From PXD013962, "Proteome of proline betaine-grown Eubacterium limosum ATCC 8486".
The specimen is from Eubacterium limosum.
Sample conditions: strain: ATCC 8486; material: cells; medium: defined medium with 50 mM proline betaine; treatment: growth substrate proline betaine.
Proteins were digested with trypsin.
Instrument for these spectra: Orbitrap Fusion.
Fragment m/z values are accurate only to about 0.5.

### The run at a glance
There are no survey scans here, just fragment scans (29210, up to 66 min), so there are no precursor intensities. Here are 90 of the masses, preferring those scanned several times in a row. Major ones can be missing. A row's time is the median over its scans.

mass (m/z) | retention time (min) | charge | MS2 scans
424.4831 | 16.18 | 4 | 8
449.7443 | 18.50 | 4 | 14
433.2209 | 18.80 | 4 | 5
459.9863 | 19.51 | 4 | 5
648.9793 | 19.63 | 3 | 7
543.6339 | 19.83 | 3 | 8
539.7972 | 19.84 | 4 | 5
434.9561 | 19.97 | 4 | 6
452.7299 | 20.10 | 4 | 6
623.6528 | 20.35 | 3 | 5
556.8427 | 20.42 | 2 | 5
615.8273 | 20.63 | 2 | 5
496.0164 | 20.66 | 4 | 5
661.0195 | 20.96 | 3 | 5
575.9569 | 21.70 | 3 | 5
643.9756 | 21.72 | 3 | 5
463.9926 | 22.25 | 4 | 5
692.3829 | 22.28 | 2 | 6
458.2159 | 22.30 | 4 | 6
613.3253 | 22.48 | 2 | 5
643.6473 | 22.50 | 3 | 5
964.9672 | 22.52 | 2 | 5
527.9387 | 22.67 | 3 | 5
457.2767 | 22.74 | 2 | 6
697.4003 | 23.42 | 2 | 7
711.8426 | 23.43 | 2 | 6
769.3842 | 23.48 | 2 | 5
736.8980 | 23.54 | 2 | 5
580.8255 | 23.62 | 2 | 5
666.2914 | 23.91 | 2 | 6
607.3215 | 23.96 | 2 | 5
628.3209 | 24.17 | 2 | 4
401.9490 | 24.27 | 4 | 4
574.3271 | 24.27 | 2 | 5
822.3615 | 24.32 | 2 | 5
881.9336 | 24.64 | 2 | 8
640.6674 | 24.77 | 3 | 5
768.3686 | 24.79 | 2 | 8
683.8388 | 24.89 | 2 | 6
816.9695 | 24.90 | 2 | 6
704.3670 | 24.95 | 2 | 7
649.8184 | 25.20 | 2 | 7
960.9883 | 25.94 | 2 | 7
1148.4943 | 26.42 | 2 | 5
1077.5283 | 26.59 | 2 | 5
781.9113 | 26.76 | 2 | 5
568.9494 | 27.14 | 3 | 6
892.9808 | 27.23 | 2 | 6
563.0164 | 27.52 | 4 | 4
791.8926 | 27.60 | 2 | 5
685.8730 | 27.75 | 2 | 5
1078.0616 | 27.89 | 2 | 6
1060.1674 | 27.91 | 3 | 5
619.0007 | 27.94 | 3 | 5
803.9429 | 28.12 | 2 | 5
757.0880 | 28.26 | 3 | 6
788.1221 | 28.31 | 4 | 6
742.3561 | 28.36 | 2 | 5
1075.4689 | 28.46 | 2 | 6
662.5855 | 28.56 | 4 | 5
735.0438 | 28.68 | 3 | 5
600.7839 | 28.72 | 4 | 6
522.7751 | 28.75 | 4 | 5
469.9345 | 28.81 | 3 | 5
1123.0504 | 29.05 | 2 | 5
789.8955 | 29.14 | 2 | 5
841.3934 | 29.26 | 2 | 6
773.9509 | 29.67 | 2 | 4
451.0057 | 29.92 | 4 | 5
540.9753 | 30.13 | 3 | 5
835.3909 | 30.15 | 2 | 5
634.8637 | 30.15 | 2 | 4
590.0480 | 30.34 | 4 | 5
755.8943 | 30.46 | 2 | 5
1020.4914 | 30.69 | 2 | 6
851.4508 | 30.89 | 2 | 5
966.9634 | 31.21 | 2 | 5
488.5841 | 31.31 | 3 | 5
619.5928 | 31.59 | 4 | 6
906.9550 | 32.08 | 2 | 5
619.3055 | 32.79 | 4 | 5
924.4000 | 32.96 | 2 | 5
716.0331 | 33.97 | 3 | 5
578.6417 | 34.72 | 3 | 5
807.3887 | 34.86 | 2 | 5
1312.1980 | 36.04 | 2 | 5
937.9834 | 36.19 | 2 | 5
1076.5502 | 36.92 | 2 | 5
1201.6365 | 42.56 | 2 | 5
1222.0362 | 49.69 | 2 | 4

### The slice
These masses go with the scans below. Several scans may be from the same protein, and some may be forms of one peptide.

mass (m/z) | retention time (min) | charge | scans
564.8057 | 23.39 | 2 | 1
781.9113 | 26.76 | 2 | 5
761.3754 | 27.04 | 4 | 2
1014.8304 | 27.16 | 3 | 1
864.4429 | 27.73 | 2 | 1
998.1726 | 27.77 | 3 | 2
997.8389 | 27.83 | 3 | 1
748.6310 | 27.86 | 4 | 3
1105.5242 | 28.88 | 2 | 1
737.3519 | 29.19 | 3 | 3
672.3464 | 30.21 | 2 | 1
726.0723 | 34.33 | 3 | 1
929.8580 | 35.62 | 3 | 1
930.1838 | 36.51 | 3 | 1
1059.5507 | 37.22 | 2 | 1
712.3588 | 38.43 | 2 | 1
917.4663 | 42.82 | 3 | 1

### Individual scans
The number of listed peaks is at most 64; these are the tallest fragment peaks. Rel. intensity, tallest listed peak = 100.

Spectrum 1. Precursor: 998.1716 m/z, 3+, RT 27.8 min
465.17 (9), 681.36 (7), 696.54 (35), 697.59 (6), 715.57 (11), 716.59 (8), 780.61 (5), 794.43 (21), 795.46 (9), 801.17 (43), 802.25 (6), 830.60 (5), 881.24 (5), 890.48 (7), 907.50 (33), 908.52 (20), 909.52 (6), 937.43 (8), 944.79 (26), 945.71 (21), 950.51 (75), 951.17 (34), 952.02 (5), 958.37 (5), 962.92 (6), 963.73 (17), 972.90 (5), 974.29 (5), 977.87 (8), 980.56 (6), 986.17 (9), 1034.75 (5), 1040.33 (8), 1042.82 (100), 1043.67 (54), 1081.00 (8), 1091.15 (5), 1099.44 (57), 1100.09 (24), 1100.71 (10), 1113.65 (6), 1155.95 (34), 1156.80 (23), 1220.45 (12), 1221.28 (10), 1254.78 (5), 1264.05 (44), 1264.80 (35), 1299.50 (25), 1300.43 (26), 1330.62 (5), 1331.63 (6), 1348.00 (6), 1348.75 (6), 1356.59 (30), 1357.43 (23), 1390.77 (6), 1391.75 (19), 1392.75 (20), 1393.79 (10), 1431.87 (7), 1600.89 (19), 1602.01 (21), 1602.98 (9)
Ions assigned: y19^2+ or y9 at 1042.82, y26^3+ at 950.51, y20^2+ at 1099.44, y23^2+ at 1264.05, y21^2+ at 1155.95, b9 at 907.50, y25^2+ at 1356.59, y24^2+ at 1299.50, b8 at 794.43, b9 13C at 908.52, y22^2+ at 1220.45, y6 at 715.57, b11-NH3 at 1100.71, b5 at 465.17, b8 13C at 795.46, y17^2+ at 937.43, b21^2+ at 1081.00, b7 at 681.36, b9-NH3 at 890.48, y10 at 1113.65, y7 at 830.60, y12 at 1330.62, y23-H2O^2+ at 1254.78
Candidates, best first: {"AAHNASEILPLNSIQTGC(+57.02)APDDKEAVIR isolated at M+2": "fairly confident", "AAHNASEILPLN(+0.98)SIQTGC(+57.02)APDDKEAVIR isolated at M+1": "doubtful", "AAHNASEILPLNSIQ(+0.98)TGC(+57.02)APDDKEAVIR isolated at M+1": "doubtful"}
Either deamidation, or the instrument picked a heavier isotope.

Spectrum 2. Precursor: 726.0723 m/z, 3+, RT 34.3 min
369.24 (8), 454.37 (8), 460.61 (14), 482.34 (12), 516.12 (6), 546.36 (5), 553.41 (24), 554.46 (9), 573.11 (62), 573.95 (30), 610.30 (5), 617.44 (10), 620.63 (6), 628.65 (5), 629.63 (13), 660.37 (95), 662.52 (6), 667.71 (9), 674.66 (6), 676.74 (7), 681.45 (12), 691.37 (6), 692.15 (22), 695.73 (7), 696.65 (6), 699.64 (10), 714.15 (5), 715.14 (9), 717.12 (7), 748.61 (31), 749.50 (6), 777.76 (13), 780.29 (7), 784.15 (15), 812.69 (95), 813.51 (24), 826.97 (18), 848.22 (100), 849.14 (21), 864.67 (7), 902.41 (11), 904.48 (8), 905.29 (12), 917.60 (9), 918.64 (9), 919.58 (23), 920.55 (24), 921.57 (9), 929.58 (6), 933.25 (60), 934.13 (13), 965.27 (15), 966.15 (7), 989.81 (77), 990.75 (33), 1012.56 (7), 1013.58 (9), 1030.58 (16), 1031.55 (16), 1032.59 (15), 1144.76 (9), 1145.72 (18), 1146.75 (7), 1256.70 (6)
Ions assigned: y17^2+ at 848.22, y16^2+ at 812.69, y20^3+ at 660.37, y20^2+ at 989.81, y19^2+ at 933.25, y14^2+ at 748.61, b6 or b12^2+ at 553.41, b19-H2O^2+ at 920.55, b20^2+ at 965.27, y15^2+ at 784.15, b5 at 482.34, b8 at 681.45, y6 at 617.44, b14^2+ at 667.71, b15-H2O^2+ at 715.14, b4 at 369.24, y18^2+ at 904.48, a5 at 454.37, b16^2+ at 780.29, b19^2+ at 929.58, y12^2+ at 662.52, y5 at 546.36, b7 at 610.30
Candidates, best first: {"VVIGIAGAGDDHLDILANIATK": "confident"}

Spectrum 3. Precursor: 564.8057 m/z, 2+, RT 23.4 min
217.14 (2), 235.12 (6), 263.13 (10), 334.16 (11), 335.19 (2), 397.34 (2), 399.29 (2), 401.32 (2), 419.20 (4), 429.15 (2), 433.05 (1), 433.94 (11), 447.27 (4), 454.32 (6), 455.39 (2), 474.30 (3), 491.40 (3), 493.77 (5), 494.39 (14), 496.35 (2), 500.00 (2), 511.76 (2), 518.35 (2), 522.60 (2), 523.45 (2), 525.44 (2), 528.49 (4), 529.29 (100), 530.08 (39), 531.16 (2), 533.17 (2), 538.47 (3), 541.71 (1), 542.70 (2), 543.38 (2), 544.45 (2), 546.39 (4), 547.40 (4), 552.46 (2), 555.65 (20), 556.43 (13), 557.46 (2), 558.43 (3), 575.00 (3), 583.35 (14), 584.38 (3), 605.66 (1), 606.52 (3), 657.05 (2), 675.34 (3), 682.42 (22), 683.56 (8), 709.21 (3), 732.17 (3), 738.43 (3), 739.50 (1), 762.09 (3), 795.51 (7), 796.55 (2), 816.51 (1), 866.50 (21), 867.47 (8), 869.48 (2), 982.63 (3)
Ions assigned: b5-NH3 at 529.29, y6 at 682.42, y8 at 866.50, prec-H2O^2+ at 555.65, y5 at 583.35, b3 at 334.16, y8^2+ at 433.94, b2 at 263.13, y8 13C at 867.47, y6 13C at 683.56, y7 at 795.51, y4 at 454.32, a2 at 235.12, b4 at 447.27, b5 at 546.39, a4 at 419.20, y5 13C at 584.38, y9^2+ at 491.40, b6 at 675.34, b9 at 982.63, b8 at 869.48, y7 13C at 796.55, y3 at 397.34, y4 13C at 455.39
Candidates, best first: {"FDALVEGHIK": "confident"}

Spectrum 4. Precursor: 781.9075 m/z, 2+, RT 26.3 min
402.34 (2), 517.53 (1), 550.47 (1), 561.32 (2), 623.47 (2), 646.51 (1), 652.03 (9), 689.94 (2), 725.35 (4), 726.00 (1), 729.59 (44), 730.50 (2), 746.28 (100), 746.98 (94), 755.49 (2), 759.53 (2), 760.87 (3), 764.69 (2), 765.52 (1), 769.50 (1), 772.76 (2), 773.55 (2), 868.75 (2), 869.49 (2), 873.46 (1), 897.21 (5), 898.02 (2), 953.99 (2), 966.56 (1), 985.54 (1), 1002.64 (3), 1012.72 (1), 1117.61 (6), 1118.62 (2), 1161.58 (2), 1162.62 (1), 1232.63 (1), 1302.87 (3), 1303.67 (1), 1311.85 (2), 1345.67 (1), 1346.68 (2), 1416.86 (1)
Ions assigned: y12^2+ at 652.03, y10 at 1117.61, y13^2+ at 725.35, y9 at 1002.64, y12 at 1302.87, y4 at 402.34, y10 13C at 1118.62, b10 at 1161.58, b10 13C at 1162.62, b11 at 1232.63
Candidates, best first: {"IFGKDENLEDAIAK": "fairly confident"}

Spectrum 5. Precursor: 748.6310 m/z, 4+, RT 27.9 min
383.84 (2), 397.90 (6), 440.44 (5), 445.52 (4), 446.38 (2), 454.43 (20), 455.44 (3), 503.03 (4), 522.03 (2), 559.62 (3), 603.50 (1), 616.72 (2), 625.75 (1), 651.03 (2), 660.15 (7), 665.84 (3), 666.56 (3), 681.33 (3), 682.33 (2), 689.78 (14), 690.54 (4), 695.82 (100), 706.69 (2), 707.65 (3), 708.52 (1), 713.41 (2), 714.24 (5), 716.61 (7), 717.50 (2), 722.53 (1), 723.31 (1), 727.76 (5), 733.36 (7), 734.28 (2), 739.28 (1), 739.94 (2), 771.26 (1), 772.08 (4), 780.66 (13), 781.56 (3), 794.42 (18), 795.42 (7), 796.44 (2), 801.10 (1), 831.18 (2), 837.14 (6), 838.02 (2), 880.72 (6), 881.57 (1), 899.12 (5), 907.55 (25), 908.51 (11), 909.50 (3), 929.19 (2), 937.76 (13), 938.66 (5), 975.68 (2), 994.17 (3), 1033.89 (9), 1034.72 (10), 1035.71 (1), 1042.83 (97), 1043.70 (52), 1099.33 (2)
Ions assigned: y19^3+ at 695.82, y19^2+ or y9 at 1042.83, b9 at 907.55, b9^2+ at 454.43, b8 at 794.42, y19-H2O^3+ or y19-NH3^3+ at 689.78, y17^2+ at 937.76, y14^2+ or b15^2+ at 780.66, b9 13C at 908.51, y19-H2O^2+ or y19-NH3^2+ at 1033.89, b8 13C at 795.42, y16^2+ at 880.72, b8^2+ at 397.90, y4-H2O at 440.44, b7 at 681.33, y18^2+ at 994.17, y20^2+ at 1099.33, b7 13C at 682.33
Candidates, best first: {"AAHNASEILPLNSIQTGC(+57.02)APDDKEAVIR isolated at M+1": "fairly confident"}

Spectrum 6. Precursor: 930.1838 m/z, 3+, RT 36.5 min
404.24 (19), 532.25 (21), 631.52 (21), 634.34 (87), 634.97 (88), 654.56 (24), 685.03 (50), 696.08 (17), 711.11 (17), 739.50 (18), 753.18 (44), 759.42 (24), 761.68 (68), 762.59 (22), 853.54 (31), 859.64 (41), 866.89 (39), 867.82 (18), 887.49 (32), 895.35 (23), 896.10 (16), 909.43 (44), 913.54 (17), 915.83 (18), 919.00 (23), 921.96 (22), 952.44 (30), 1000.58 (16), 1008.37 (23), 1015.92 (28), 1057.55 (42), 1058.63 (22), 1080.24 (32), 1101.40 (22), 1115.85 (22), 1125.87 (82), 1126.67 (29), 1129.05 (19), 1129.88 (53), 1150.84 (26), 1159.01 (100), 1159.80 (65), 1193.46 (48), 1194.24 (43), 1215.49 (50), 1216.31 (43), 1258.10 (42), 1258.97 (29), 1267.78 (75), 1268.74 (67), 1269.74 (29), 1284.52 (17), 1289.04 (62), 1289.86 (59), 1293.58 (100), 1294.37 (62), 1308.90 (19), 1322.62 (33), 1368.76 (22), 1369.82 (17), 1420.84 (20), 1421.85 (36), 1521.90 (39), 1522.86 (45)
Ions assigned: y22^2+ at 1159.01, b24^2+ at 1293.58, y12 at 1267.78, b14^2+ at 761.68, y12 13C at 1268.74, y24^2+ at 1289.04, y23^2+ at 1215.49, y13^2+ at 685.03, b22^2+ at 1193.46, b14 13C at 1522.86, y10 at 1057.55, b23^2+ at 1258.10, y24^3+ at 859.64, b14 at 1521.90, b16^2+ at 866.89, y8 at 887.49, y18^2+ at 952.44, b19^2+ at 1015.92, b12^2+ at 654.56, y7 at 759.42, y17^2+ or b17^2+ at 895.35, y13 at 1368.76, y10 13C at 1058.63, y21^2+ at 1101.40, y6 at 631.52, y5 at 532.25, b13 at 1420.84, b21^2+ at 1129.05, y4 at 404.24, b13^2+ at 711.11, y13 13C at 1369.82, y9 or b9 at 1000.58
Candidates, best first: {"VLFLN(+0.98)NAINHGILTPLGLQQVQEAGK": "doubtful", "VLFLNN(+0.98)AINHGILTPLGLQQVQEAGK": "doubtful", "VLFLNNAIN(+0.98)HGILTPLGLQQVQEAGK": "doubtful"}
These differ only in where the modification sits.

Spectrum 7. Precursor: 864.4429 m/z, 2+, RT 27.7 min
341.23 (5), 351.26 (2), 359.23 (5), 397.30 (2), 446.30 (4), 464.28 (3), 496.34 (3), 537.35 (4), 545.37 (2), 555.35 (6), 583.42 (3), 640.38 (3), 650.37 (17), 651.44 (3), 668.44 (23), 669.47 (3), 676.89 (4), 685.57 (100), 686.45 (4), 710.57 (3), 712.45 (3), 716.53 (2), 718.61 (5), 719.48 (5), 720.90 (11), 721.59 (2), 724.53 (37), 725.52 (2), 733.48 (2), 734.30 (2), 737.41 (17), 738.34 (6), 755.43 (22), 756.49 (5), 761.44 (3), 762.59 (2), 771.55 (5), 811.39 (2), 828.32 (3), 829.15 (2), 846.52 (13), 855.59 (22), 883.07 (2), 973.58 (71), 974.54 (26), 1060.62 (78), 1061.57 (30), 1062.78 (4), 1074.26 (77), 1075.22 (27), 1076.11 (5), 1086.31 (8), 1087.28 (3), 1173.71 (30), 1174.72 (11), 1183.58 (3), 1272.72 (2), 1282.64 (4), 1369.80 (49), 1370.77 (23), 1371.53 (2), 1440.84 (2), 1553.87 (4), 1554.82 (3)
Ions assigned: y13^2+ at 685.57, y10 at 1060.62, y9 at 973.58, y13 at 1369.80, y10 13C at 1061.57, y11 at 1173.71, y9 13C at 974.54, y13 13C at 1370.77, b7 at 668.44, b8 at 755.43, prec-H2O^2+ at 855.59, b8-H2O at 737.41, b7-H2O at 650.37, y11 13C at 1174.72, y14^2+ at 720.90, b8-H2O 13C at 738.34, b6 at 555.35, b4-H2O at 341.23, b8 13C at 756.49, y15^2+ at 771.55, b16 at 1553.87, y4 at 446.30, b6-H2O at 537.35, b13 at 1282.64, a7 at 640.38, y7 at 761.44, b12 at 1183.58, b16 13C at 1554.82, b7 13C at 669.47, y5 at 545.37, y12 at 1272.72
Candidates, best first: {"GETAPVLSPDTDVSAIR": "confident"}

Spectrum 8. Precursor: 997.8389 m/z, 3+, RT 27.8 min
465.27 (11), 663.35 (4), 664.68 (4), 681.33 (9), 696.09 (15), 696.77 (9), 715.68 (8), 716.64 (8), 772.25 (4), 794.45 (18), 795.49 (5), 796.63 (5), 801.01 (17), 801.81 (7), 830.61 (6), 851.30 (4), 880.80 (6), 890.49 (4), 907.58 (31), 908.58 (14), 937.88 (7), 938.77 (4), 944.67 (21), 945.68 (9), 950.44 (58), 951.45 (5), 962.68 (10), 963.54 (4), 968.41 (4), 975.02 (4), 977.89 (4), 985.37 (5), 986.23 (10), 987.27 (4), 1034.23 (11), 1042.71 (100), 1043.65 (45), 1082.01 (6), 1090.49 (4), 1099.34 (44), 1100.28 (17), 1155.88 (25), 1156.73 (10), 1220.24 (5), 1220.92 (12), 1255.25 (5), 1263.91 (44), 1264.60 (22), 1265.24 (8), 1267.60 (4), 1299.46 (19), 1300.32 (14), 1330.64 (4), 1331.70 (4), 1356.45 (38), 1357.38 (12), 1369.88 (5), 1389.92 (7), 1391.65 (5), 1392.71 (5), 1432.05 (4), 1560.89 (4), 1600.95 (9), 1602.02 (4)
Ions assigned: y9 or y19^2+ at 1042.71, y26^3+ at 950.44, y23^2+ at 1263.91, y20^2+ at 1099.34, y25^2+ at 1356.45, b9 at 907.58, y21^2+ at 1155.88, y24^2+ at 1299.46, b8 at 794.45, b9 13C at 908.58, b5 at 465.27, b7 at 681.33, y6 at 715.68, y7 at 830.61, y16^2+ at 880.80, y22^2+ at 1220.24, b8 13C at 795.49, b19^2+ at 975.02, y12 13C at 1331.70, b9-NH3 at 890.49, y12 at 1330.64
Candidates, best first: {"AAHNASEILPLNSIQTGC(+57.02)APDDKEAVIR isolated at M+1": "fairly confident"}

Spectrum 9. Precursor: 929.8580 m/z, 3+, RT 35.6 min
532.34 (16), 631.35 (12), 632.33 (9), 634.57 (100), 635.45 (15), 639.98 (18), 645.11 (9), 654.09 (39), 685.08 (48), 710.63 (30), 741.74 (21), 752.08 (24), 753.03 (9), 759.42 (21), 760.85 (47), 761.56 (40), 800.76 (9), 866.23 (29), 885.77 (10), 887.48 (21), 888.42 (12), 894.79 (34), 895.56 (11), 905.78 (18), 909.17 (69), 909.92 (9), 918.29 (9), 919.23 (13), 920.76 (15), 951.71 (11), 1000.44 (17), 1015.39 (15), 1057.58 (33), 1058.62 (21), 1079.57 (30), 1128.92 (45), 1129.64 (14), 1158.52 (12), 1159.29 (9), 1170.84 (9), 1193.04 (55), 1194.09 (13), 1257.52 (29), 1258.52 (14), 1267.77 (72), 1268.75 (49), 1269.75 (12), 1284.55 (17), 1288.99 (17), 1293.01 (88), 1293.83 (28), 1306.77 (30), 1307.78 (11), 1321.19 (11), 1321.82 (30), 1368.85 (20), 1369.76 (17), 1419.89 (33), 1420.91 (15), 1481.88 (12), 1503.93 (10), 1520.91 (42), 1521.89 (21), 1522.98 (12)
Ions assigned: y12^2+ at 634.57, b24^2+ at 1293.01, y12 at 1267.77, b22^2+ at 1193.04, y12 13C at 1268.75, y13^2+ at 685.08, b14^2+ at 760.85, b21^2+ at 1128.92, b14 at 1520.91, b12^2+ at 654.09, b17^2+ at 894.79, b13 at 1419.89, y10 at 1057.58, b20^2+ at 1079.57, b12 at 1306.77, b13^2+ at 710.63, b16^2+ at 866.23, b23^2+ at 1257.52, b14-H2O^2+ at 752.08, b14 13C at 1521.89, y8 at 887.48, y7 at 759.42, y10 13C at 1058.62, y14^2+ at 741.74, y13 at 1368.85, y13 13C at 1369.76, y5 at 532.34, b19^2+ at 1015.39, b13 13C at 1420.91, y22^2+ at 1158.52, y14 at 1481.88, y6 at 631.35, y8 13C at 888.42, b12 13C at 1307.78, b25^2+ at 1321.19, y11 at 1170.84
Candidates, best first: {"VLFLNNAINHGILTPLGLQQVQEAGK": "confident"}

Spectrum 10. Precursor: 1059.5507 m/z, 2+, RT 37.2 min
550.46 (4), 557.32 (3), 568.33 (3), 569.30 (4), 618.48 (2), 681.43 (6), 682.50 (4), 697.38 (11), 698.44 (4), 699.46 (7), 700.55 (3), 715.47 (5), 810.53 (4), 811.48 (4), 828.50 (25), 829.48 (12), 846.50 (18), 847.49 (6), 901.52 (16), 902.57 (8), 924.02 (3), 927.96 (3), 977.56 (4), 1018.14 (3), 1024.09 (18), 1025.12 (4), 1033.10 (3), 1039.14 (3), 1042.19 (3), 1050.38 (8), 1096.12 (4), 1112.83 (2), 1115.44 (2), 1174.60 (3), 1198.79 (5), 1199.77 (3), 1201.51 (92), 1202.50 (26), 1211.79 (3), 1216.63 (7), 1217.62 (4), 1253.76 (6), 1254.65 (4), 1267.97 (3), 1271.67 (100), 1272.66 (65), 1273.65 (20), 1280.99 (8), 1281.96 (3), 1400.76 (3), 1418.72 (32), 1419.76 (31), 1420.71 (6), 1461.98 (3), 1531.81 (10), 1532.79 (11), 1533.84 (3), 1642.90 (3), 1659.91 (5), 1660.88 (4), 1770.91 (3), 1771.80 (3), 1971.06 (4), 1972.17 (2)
Ions assigned: y12 at 1271.67, y12 13C at 1272.66, y13 at 1418.72, y13 13C at 1419.76, b8-H2O at 828.50, b8 at 846.50, y8 at 901.52, y14 13C at 1532.79, y14 at 1531.81, prec-H2O^2+ at 1050.38, y8 13C at 902.57, b12 at 1216.63, b7 at 699.46, b7-H2O at 681.43, y12-H2O at 1253.76, b8 13C at 847.49, y15 at 1659.91, y15 13C at 1660.88, b19 at 1971.06, b12 13C at 1217.62, b6-NH3 at 569.30, b6-H2O at 568.33, y11 at 1174.60, y13-H2O at 1400.76, y15-NH3 at 1642.90, b17 at 1770.91, b17 13C at 1771.80, b7 13C at 700.55, y6 at 618.48, b19 13C at 1972.17
Candidates, best first: {"TGLSVQLFPDGTPWGDVTVK isolated at M+1": "confident"}

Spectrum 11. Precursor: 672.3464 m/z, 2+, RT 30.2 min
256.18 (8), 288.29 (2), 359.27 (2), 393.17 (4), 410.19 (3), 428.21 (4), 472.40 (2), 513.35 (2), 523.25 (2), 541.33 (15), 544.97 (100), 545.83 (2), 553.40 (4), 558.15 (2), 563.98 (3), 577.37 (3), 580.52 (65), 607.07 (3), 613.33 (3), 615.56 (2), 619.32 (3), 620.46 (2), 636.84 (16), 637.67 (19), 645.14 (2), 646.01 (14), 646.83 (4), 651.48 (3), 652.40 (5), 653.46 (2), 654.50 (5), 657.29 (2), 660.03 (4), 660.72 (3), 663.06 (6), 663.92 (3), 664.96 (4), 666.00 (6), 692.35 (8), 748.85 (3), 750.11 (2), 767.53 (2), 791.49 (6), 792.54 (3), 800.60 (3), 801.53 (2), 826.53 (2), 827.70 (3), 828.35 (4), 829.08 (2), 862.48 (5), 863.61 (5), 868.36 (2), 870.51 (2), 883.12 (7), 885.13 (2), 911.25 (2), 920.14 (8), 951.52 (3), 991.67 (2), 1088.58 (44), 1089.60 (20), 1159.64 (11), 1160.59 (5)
Ions assigned: y10^2+ at 544.97, y11^2+ at 580.52, y10 at 1088.58, y10 13C at 1089.60, y11 at 1159.64, b3 at 256.18, y6 at 692.35, y7 at 791.49, b7 at 652.40, y8 at 862.48, y11 13C at 1160.59, y3 at 393.17, b6 at 553.40, y7 13C at 792.54, b10 at 951.52, y5 at 577.37, b7 13C at 653.46
Candidates, best first: {"LAAPEAVDALMDK": "confident"}

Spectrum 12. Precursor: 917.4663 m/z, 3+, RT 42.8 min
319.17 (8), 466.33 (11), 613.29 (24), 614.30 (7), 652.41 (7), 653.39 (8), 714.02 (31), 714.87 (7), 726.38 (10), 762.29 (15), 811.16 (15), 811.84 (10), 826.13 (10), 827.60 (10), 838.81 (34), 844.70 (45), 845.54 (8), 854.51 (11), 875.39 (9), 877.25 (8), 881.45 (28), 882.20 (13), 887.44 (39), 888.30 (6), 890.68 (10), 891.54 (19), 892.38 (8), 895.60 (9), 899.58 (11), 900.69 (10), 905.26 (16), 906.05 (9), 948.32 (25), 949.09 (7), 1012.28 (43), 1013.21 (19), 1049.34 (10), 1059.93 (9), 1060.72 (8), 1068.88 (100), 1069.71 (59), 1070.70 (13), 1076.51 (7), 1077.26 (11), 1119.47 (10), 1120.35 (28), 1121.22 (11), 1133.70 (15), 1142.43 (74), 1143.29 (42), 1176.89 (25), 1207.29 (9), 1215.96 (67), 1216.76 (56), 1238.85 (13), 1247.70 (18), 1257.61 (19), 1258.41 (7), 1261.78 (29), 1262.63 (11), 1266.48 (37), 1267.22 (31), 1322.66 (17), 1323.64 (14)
Ions assigned: b20^2+ at 1068.88, b21^2+ at 1142.43, b22^2+ at 1215.96, b19^2+ at 1012.28, b23^2+ at 1266.48, b14^2+ at 714.02, b18^2+ at 948.32, y5 at 613.29, b17^2+ at 891.54, y11 at 1322.66, b15^2+ at 762.29, y11 13C at 1323.64, y4 at 466.33, y7 at 854.51, y15^2+ at 899.58, y18^2+ at 1049.34, y6 at 726.38, y3 at 319.17, y5 13C at 614.30, b7 at 652.41
Candidates, best first: {"LAAPEAVDALMDKTPEELQIFFTQA isolated at M+2": "confident"}

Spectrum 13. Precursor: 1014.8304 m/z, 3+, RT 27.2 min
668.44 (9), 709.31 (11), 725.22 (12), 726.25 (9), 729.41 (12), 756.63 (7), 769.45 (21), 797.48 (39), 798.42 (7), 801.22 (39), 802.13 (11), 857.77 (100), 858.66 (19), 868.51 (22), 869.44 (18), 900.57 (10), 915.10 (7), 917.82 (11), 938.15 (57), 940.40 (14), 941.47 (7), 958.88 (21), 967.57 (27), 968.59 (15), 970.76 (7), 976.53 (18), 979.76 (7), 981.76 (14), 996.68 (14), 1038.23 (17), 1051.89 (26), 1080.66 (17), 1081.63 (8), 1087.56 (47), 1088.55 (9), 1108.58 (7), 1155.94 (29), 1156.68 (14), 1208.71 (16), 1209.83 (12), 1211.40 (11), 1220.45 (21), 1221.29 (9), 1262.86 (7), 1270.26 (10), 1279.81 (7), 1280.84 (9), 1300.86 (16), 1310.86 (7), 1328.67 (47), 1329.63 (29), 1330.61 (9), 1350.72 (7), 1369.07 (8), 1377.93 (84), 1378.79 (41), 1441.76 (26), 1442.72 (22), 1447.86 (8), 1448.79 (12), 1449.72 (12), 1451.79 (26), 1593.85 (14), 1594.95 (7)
Ions assigned: y15^2+ at 857.77, b25^2+ at 1377.93, y25^3+ at 938.15, b20^2+ or y20^2+ at 1087.56, b12 at 1328.67, y14^2+ at 801.22, b12 13C at 1329.63, y21^2+ at 1155.94, y8 at 967.57, y19^2+ at 1051.89, b13 at 1441.76, y7 at 868.51, b13 13C at 1442.72, y6 at 769.45, y22^2+ at 1220.45, y17^2+ at 958.88, y26^3+ at 976.53, b19^2+ at 1038.23, y9 at 1080.66, y10 at 1208.71, y8 13C at 968.59, b18^2+ at 981.76, b8 at 940.40, y10 13C at 1209.83, y5 at 668.44, y9 13C at 1081.63, y11 at 1279.81, b8 13C at 941.47, y11-NH3 at 1262.86, b10-H2O at 1108.58, y16^2+ at 915.10
Candidates, best first: {"DDIC(+57.02)VEHASVSDIPSHAQIVVTHQDLR isolated at M+1": "fairly confident", "DDIC(+57.02)VEHASVSDIPSHAQ(+0.98)IVVTHQDLR": "doubtful"}
Either deamidation, or the instrument picked a heavier isotope.

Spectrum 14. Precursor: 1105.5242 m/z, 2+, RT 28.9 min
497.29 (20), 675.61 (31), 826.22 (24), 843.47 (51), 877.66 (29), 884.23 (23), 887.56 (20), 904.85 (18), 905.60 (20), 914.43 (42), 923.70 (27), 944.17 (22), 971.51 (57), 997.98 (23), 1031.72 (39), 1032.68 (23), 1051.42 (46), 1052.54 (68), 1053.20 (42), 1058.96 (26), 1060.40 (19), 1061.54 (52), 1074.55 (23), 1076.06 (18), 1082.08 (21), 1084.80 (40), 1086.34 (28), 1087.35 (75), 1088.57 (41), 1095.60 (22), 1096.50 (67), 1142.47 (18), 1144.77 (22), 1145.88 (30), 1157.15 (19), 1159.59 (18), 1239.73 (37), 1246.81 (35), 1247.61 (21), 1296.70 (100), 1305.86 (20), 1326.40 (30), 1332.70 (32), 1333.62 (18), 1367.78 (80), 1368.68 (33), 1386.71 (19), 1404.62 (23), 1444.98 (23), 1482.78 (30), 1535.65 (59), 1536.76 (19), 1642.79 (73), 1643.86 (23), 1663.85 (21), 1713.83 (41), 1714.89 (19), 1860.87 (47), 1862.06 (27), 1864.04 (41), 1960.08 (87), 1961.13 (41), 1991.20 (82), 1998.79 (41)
Ions assigned: y14 at 1296.70, y20 at 1960.08, y15 at 1367.78, y17 at 1642.79, prec-H2O^2+ at 1096.50, b15 at 1535.65, b9 at 971.51, b7 at 843.47, y19 at 1860.87, y11 at 1051.42, b8 at 914.43, y20 13C at 1961.13, b19 at 1864.04, y18 at 1713.83, y13 at 1239.73, b12 at 1246.81, y15 13C at 1368.68, y7 at 675.61, y16 at 1482.78, y9 at 877.66, y19 13C at 1862.06, y17 13C at 1643.86, b14 at 1404.62, a10 at 1074.55, b17 at 1663.85, b4 at 497.29, y18 13C at 1714.89, b14-H2O at 1386.71, b15 13C at 1536.76, b11 at 1159.59
Candidates, best first: {"HIVFAC(+57.02)DAGMGSSAMGATVLSK": "confident"}

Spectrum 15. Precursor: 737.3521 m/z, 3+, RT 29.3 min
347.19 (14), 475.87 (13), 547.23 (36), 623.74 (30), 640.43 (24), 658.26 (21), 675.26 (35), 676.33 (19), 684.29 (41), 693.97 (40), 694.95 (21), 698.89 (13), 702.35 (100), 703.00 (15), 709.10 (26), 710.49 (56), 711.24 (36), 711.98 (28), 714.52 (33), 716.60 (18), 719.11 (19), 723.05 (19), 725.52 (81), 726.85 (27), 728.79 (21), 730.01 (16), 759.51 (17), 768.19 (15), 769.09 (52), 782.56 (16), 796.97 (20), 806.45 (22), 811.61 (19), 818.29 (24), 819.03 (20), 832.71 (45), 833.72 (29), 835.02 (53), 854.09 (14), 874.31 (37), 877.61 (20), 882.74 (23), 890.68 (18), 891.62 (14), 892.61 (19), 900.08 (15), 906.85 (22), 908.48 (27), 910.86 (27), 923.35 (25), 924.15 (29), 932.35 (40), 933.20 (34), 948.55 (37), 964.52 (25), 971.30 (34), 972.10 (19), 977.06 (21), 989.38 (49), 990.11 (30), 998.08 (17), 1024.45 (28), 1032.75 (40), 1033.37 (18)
Ions assigned: b20^2+ at 989.38, b17^2+ at 832.71, y15^2+ at 684.29, b21^2+ at 1032.75, b19^2+ at 932.35, y5 at 547.23, y7 at 675.26, b9 at 971.30, b12^2+ at 623.74, y10 at 964.52, b18^2+ at 882.74, y8 at 806.45, y7-NH3 or b13-H2O^2+ at 658.26, b16^2+ at 796.97, b9 13C at 972.10, y7 13C at 676.33, b14^2+ at 703.00, b15^2+ at 768.19, y3 at 347.19
Candidates, best first: {"HIVFAC(+57.02)DAGMGSSAMGATVLSK": "confident"}

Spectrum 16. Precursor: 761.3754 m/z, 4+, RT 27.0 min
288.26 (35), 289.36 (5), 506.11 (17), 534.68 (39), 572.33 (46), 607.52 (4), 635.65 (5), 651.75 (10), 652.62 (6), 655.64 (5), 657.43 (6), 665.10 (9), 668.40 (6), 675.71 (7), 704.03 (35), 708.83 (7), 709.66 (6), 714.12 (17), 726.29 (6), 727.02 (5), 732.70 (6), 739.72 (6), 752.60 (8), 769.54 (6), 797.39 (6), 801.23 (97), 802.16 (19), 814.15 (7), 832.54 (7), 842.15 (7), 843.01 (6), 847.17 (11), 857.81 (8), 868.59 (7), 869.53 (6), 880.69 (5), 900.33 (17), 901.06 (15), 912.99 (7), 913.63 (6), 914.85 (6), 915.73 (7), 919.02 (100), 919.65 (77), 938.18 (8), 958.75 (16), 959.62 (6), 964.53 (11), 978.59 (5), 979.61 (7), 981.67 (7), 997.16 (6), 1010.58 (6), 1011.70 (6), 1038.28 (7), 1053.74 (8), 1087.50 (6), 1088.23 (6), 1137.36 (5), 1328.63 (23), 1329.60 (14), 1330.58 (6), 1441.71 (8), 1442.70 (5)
Ions assigned: b25^3+ at 919.02, y14^2+ at 801.23, y15^3+ at 572.33, y14^3+ at 534.68, y2 at 288.26, b12 at 1328.63, y24^3+ at 900.33, y17^2+ at 958.75, b12 13C at 1329.60, y23^3+ at 847.17, b12^2+ at 665.10, y13^2+ at 752.60, y15^2+ at 857.81, b13 at 1441.71, y7 at 868.59, b18^2+ at 981.67, b19^2+ at 1038.28, y6 at 769.54, y5 at 668.40, b13 13C at 1442.70, b21^2+ at 1137.36, b11^2+ at 607.52
Candidates, best first: {"DDIC(+57.02)VEHASVSDIPSHAQIVVTHQDLR isolated at M+1": "confident"}

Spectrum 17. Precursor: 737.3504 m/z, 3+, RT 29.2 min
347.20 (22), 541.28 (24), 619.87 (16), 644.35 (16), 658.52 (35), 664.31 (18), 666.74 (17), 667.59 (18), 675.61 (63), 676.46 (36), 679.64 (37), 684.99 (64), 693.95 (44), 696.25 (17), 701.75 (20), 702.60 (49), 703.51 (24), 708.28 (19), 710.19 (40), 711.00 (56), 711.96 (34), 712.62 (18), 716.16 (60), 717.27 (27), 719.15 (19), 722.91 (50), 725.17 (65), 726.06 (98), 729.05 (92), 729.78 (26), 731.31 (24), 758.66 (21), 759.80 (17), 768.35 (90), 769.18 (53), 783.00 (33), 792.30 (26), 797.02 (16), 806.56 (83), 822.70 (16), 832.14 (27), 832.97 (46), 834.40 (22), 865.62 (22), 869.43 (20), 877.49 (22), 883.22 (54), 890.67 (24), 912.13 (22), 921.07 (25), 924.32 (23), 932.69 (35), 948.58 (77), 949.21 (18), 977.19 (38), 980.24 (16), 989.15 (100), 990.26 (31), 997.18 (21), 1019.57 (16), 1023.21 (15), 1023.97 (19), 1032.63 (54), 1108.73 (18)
Same precursor as scan 15 and at about the same time. Recurring here: scan 15's b15^2+, b16^2+, b18^2+, b19^2+, b20^2+, b21^2+, y3 and y8.
Ions assigned: b20^2+ at 989.15, b15^2+ at 768.35, y8 at 806.56, b21^2+ at 1032.63, b18^2+ at 883.22, b19^2+ at 932.69, y3 at 347.20, y9 at 877.49, y12 at 1108.73, b13^2+ at 667.59, b16^2+ at 797.02, b20-H2O^2+ or y20^2+ at 980.24
Candidates, best first: {"HIVFAC(+57.02)DAGMGSSAMGATVLSK": "confident"}

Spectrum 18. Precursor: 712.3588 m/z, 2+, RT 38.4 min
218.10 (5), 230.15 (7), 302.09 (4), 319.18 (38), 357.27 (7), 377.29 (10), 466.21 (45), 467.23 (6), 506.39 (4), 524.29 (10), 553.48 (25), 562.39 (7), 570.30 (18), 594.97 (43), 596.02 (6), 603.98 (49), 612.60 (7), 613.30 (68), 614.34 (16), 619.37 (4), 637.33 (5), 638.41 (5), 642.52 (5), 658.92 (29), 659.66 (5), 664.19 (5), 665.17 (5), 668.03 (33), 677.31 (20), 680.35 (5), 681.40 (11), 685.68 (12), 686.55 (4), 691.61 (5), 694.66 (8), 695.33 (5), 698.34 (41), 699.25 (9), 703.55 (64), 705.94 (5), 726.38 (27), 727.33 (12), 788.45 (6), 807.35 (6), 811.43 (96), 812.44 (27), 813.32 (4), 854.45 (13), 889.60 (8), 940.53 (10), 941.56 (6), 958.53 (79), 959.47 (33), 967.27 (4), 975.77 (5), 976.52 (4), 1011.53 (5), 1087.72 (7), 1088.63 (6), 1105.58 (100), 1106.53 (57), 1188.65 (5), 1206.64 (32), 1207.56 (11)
Ions assigned: b9 at 1105.58, b7 at 811.43, b8 at 958.53, y5 at 613.30, prec-H2O^2+ at 703.55, b9 13C at 1106.53, y4 at 466.21, b6 at 698.34, y3 at 319.18, b8 13C at 959.47, b10 at 1206.64, y6 at 726.38, b7 13C at 812.44, b5 at 570.30, y5 13C at 614.34, y7 at 854.45, y6 13C at 727.33, b10 13C at 1207.56, b6-NH3 at 681.40, b8-H2O at 940.53, b6 13C at 699.25, y4 13C at 467.23, b6-H2O at 680.35, b10-H2O at 1188.65, y2 at 218.10, y3-NH3 at 302.09
Candidates, best first: {"TPEELQIFFTQA": "confident"}

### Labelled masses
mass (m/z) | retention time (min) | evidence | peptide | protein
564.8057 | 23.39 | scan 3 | FDALVEGHIK | Mannitol-specific phosphotransferase enzyme IIA component (A0AAC9QRI0)
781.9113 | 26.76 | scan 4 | IFGKDENLEDAIAK | Mannitol-specific phosphotransferase enzyme IIA component (A0AAC9QRI0)
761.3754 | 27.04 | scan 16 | DDIC(+57.02)VEHASVSDIPSHAQIVVTHQDLR isolated at M+1 | Mannitol-specific phosphotransferase enzyme IIA component (A0AAC9QRI0)
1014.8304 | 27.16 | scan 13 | DDIC(+57.02)VEHASVSDIPSHAQIVVTHQDLR isolated at M+1 | Mannitol-specific phosphotransferase enzyme IIA component (A0AAC9QRI0)
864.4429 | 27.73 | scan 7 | GETAPVLSPDTDVSAIR | Mannitol-specific phosphotransferase enzyme IIA component (A0AAC9QRI0)
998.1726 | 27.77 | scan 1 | AAHNASEILPLNSIQTGC(+57.02)APDDKEAVIR isolated at M+2 | Mannitol-specific phosphotransferase enzyme IIA component (A0AAC9QRI0)
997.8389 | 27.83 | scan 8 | AAHNASEILPLNSIQTGC(+57.02)APDDKEAVIR isolated at M+1 | Mannitol-specific phosphotransferase enzyme IIA component (A0AAC9QRI0)
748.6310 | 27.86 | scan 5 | AAHNASEILPLNSIQTGC(+57.02)APDDKEAVIR isolated at M+1 | Mannitol-specific phosphotransferase enzyme IIA component (A0AAC9QRI0)
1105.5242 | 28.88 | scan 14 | HIVFAC(+57.02)DAGMGSSAMGATVLSK | Mannitol-specific phosphotransferase enzyme IIA component (A0AAC9QRI0)
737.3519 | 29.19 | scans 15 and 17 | HIVFAC(+57.02)DAGMGSSAMGATVLSK | Mannitol-specific phosphotransferase enzyme IIA component (A0AAC9QRI0)
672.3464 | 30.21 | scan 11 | LAAPEAVDALMDK | Mannitol-specific phosphotransferase enzyme IIA component (A0AAC9QRI0)
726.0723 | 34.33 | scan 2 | VVIGIAGAGDDHLDILANIATK | Mannitol-specific phosphotransferase enzyme IIA component (A0AAC9QRI0)
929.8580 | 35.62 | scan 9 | VLFLNNAINHGILTPLGLQQVQEAGK | Mannitol-specific phosphotransferase enzyme IIA component (A0AAC9QRI0)
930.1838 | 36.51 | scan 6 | VLFLN(+0.98)NAINHGILTPLGLQQVQEAGK (site uncertain) | Mannitol-specific phosphotransferase enzyme IIA component (A0AAC9QRI0)
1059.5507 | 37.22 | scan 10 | TGLSVQLFPDGTPWGDVTVK isolated at M+1 | Mannitol-specific phosphotransferase enzyme IIA component (A0AAC9QRI0)
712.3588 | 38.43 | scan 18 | TPEELQIFFTQA | Mannitol-specific phosphotransferase enzyme IIA component (A0AAC9QRI0)
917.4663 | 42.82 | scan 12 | LAAPEAVDALMDKTPEELQIFFTQA isolated at M+2 | Mannitol-specific phosphotransferase enzyme IIA component (A0AAC9QRI0)

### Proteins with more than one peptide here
- Scans 1, 2, 3, 4, 5, 6, 7, 8, 9, 10, 11, 12, 13, 14, 15, 16, 17 and 18: 12 peptides of Mannitol-specific phosphotransferase enzyme IIA component (B2M23_01705, A0AAC9QRI0). These scans cover residues 110-119, 182-207, 333-346, 356-394, 402-428, 479-506 and 557-623 of its 623 residues.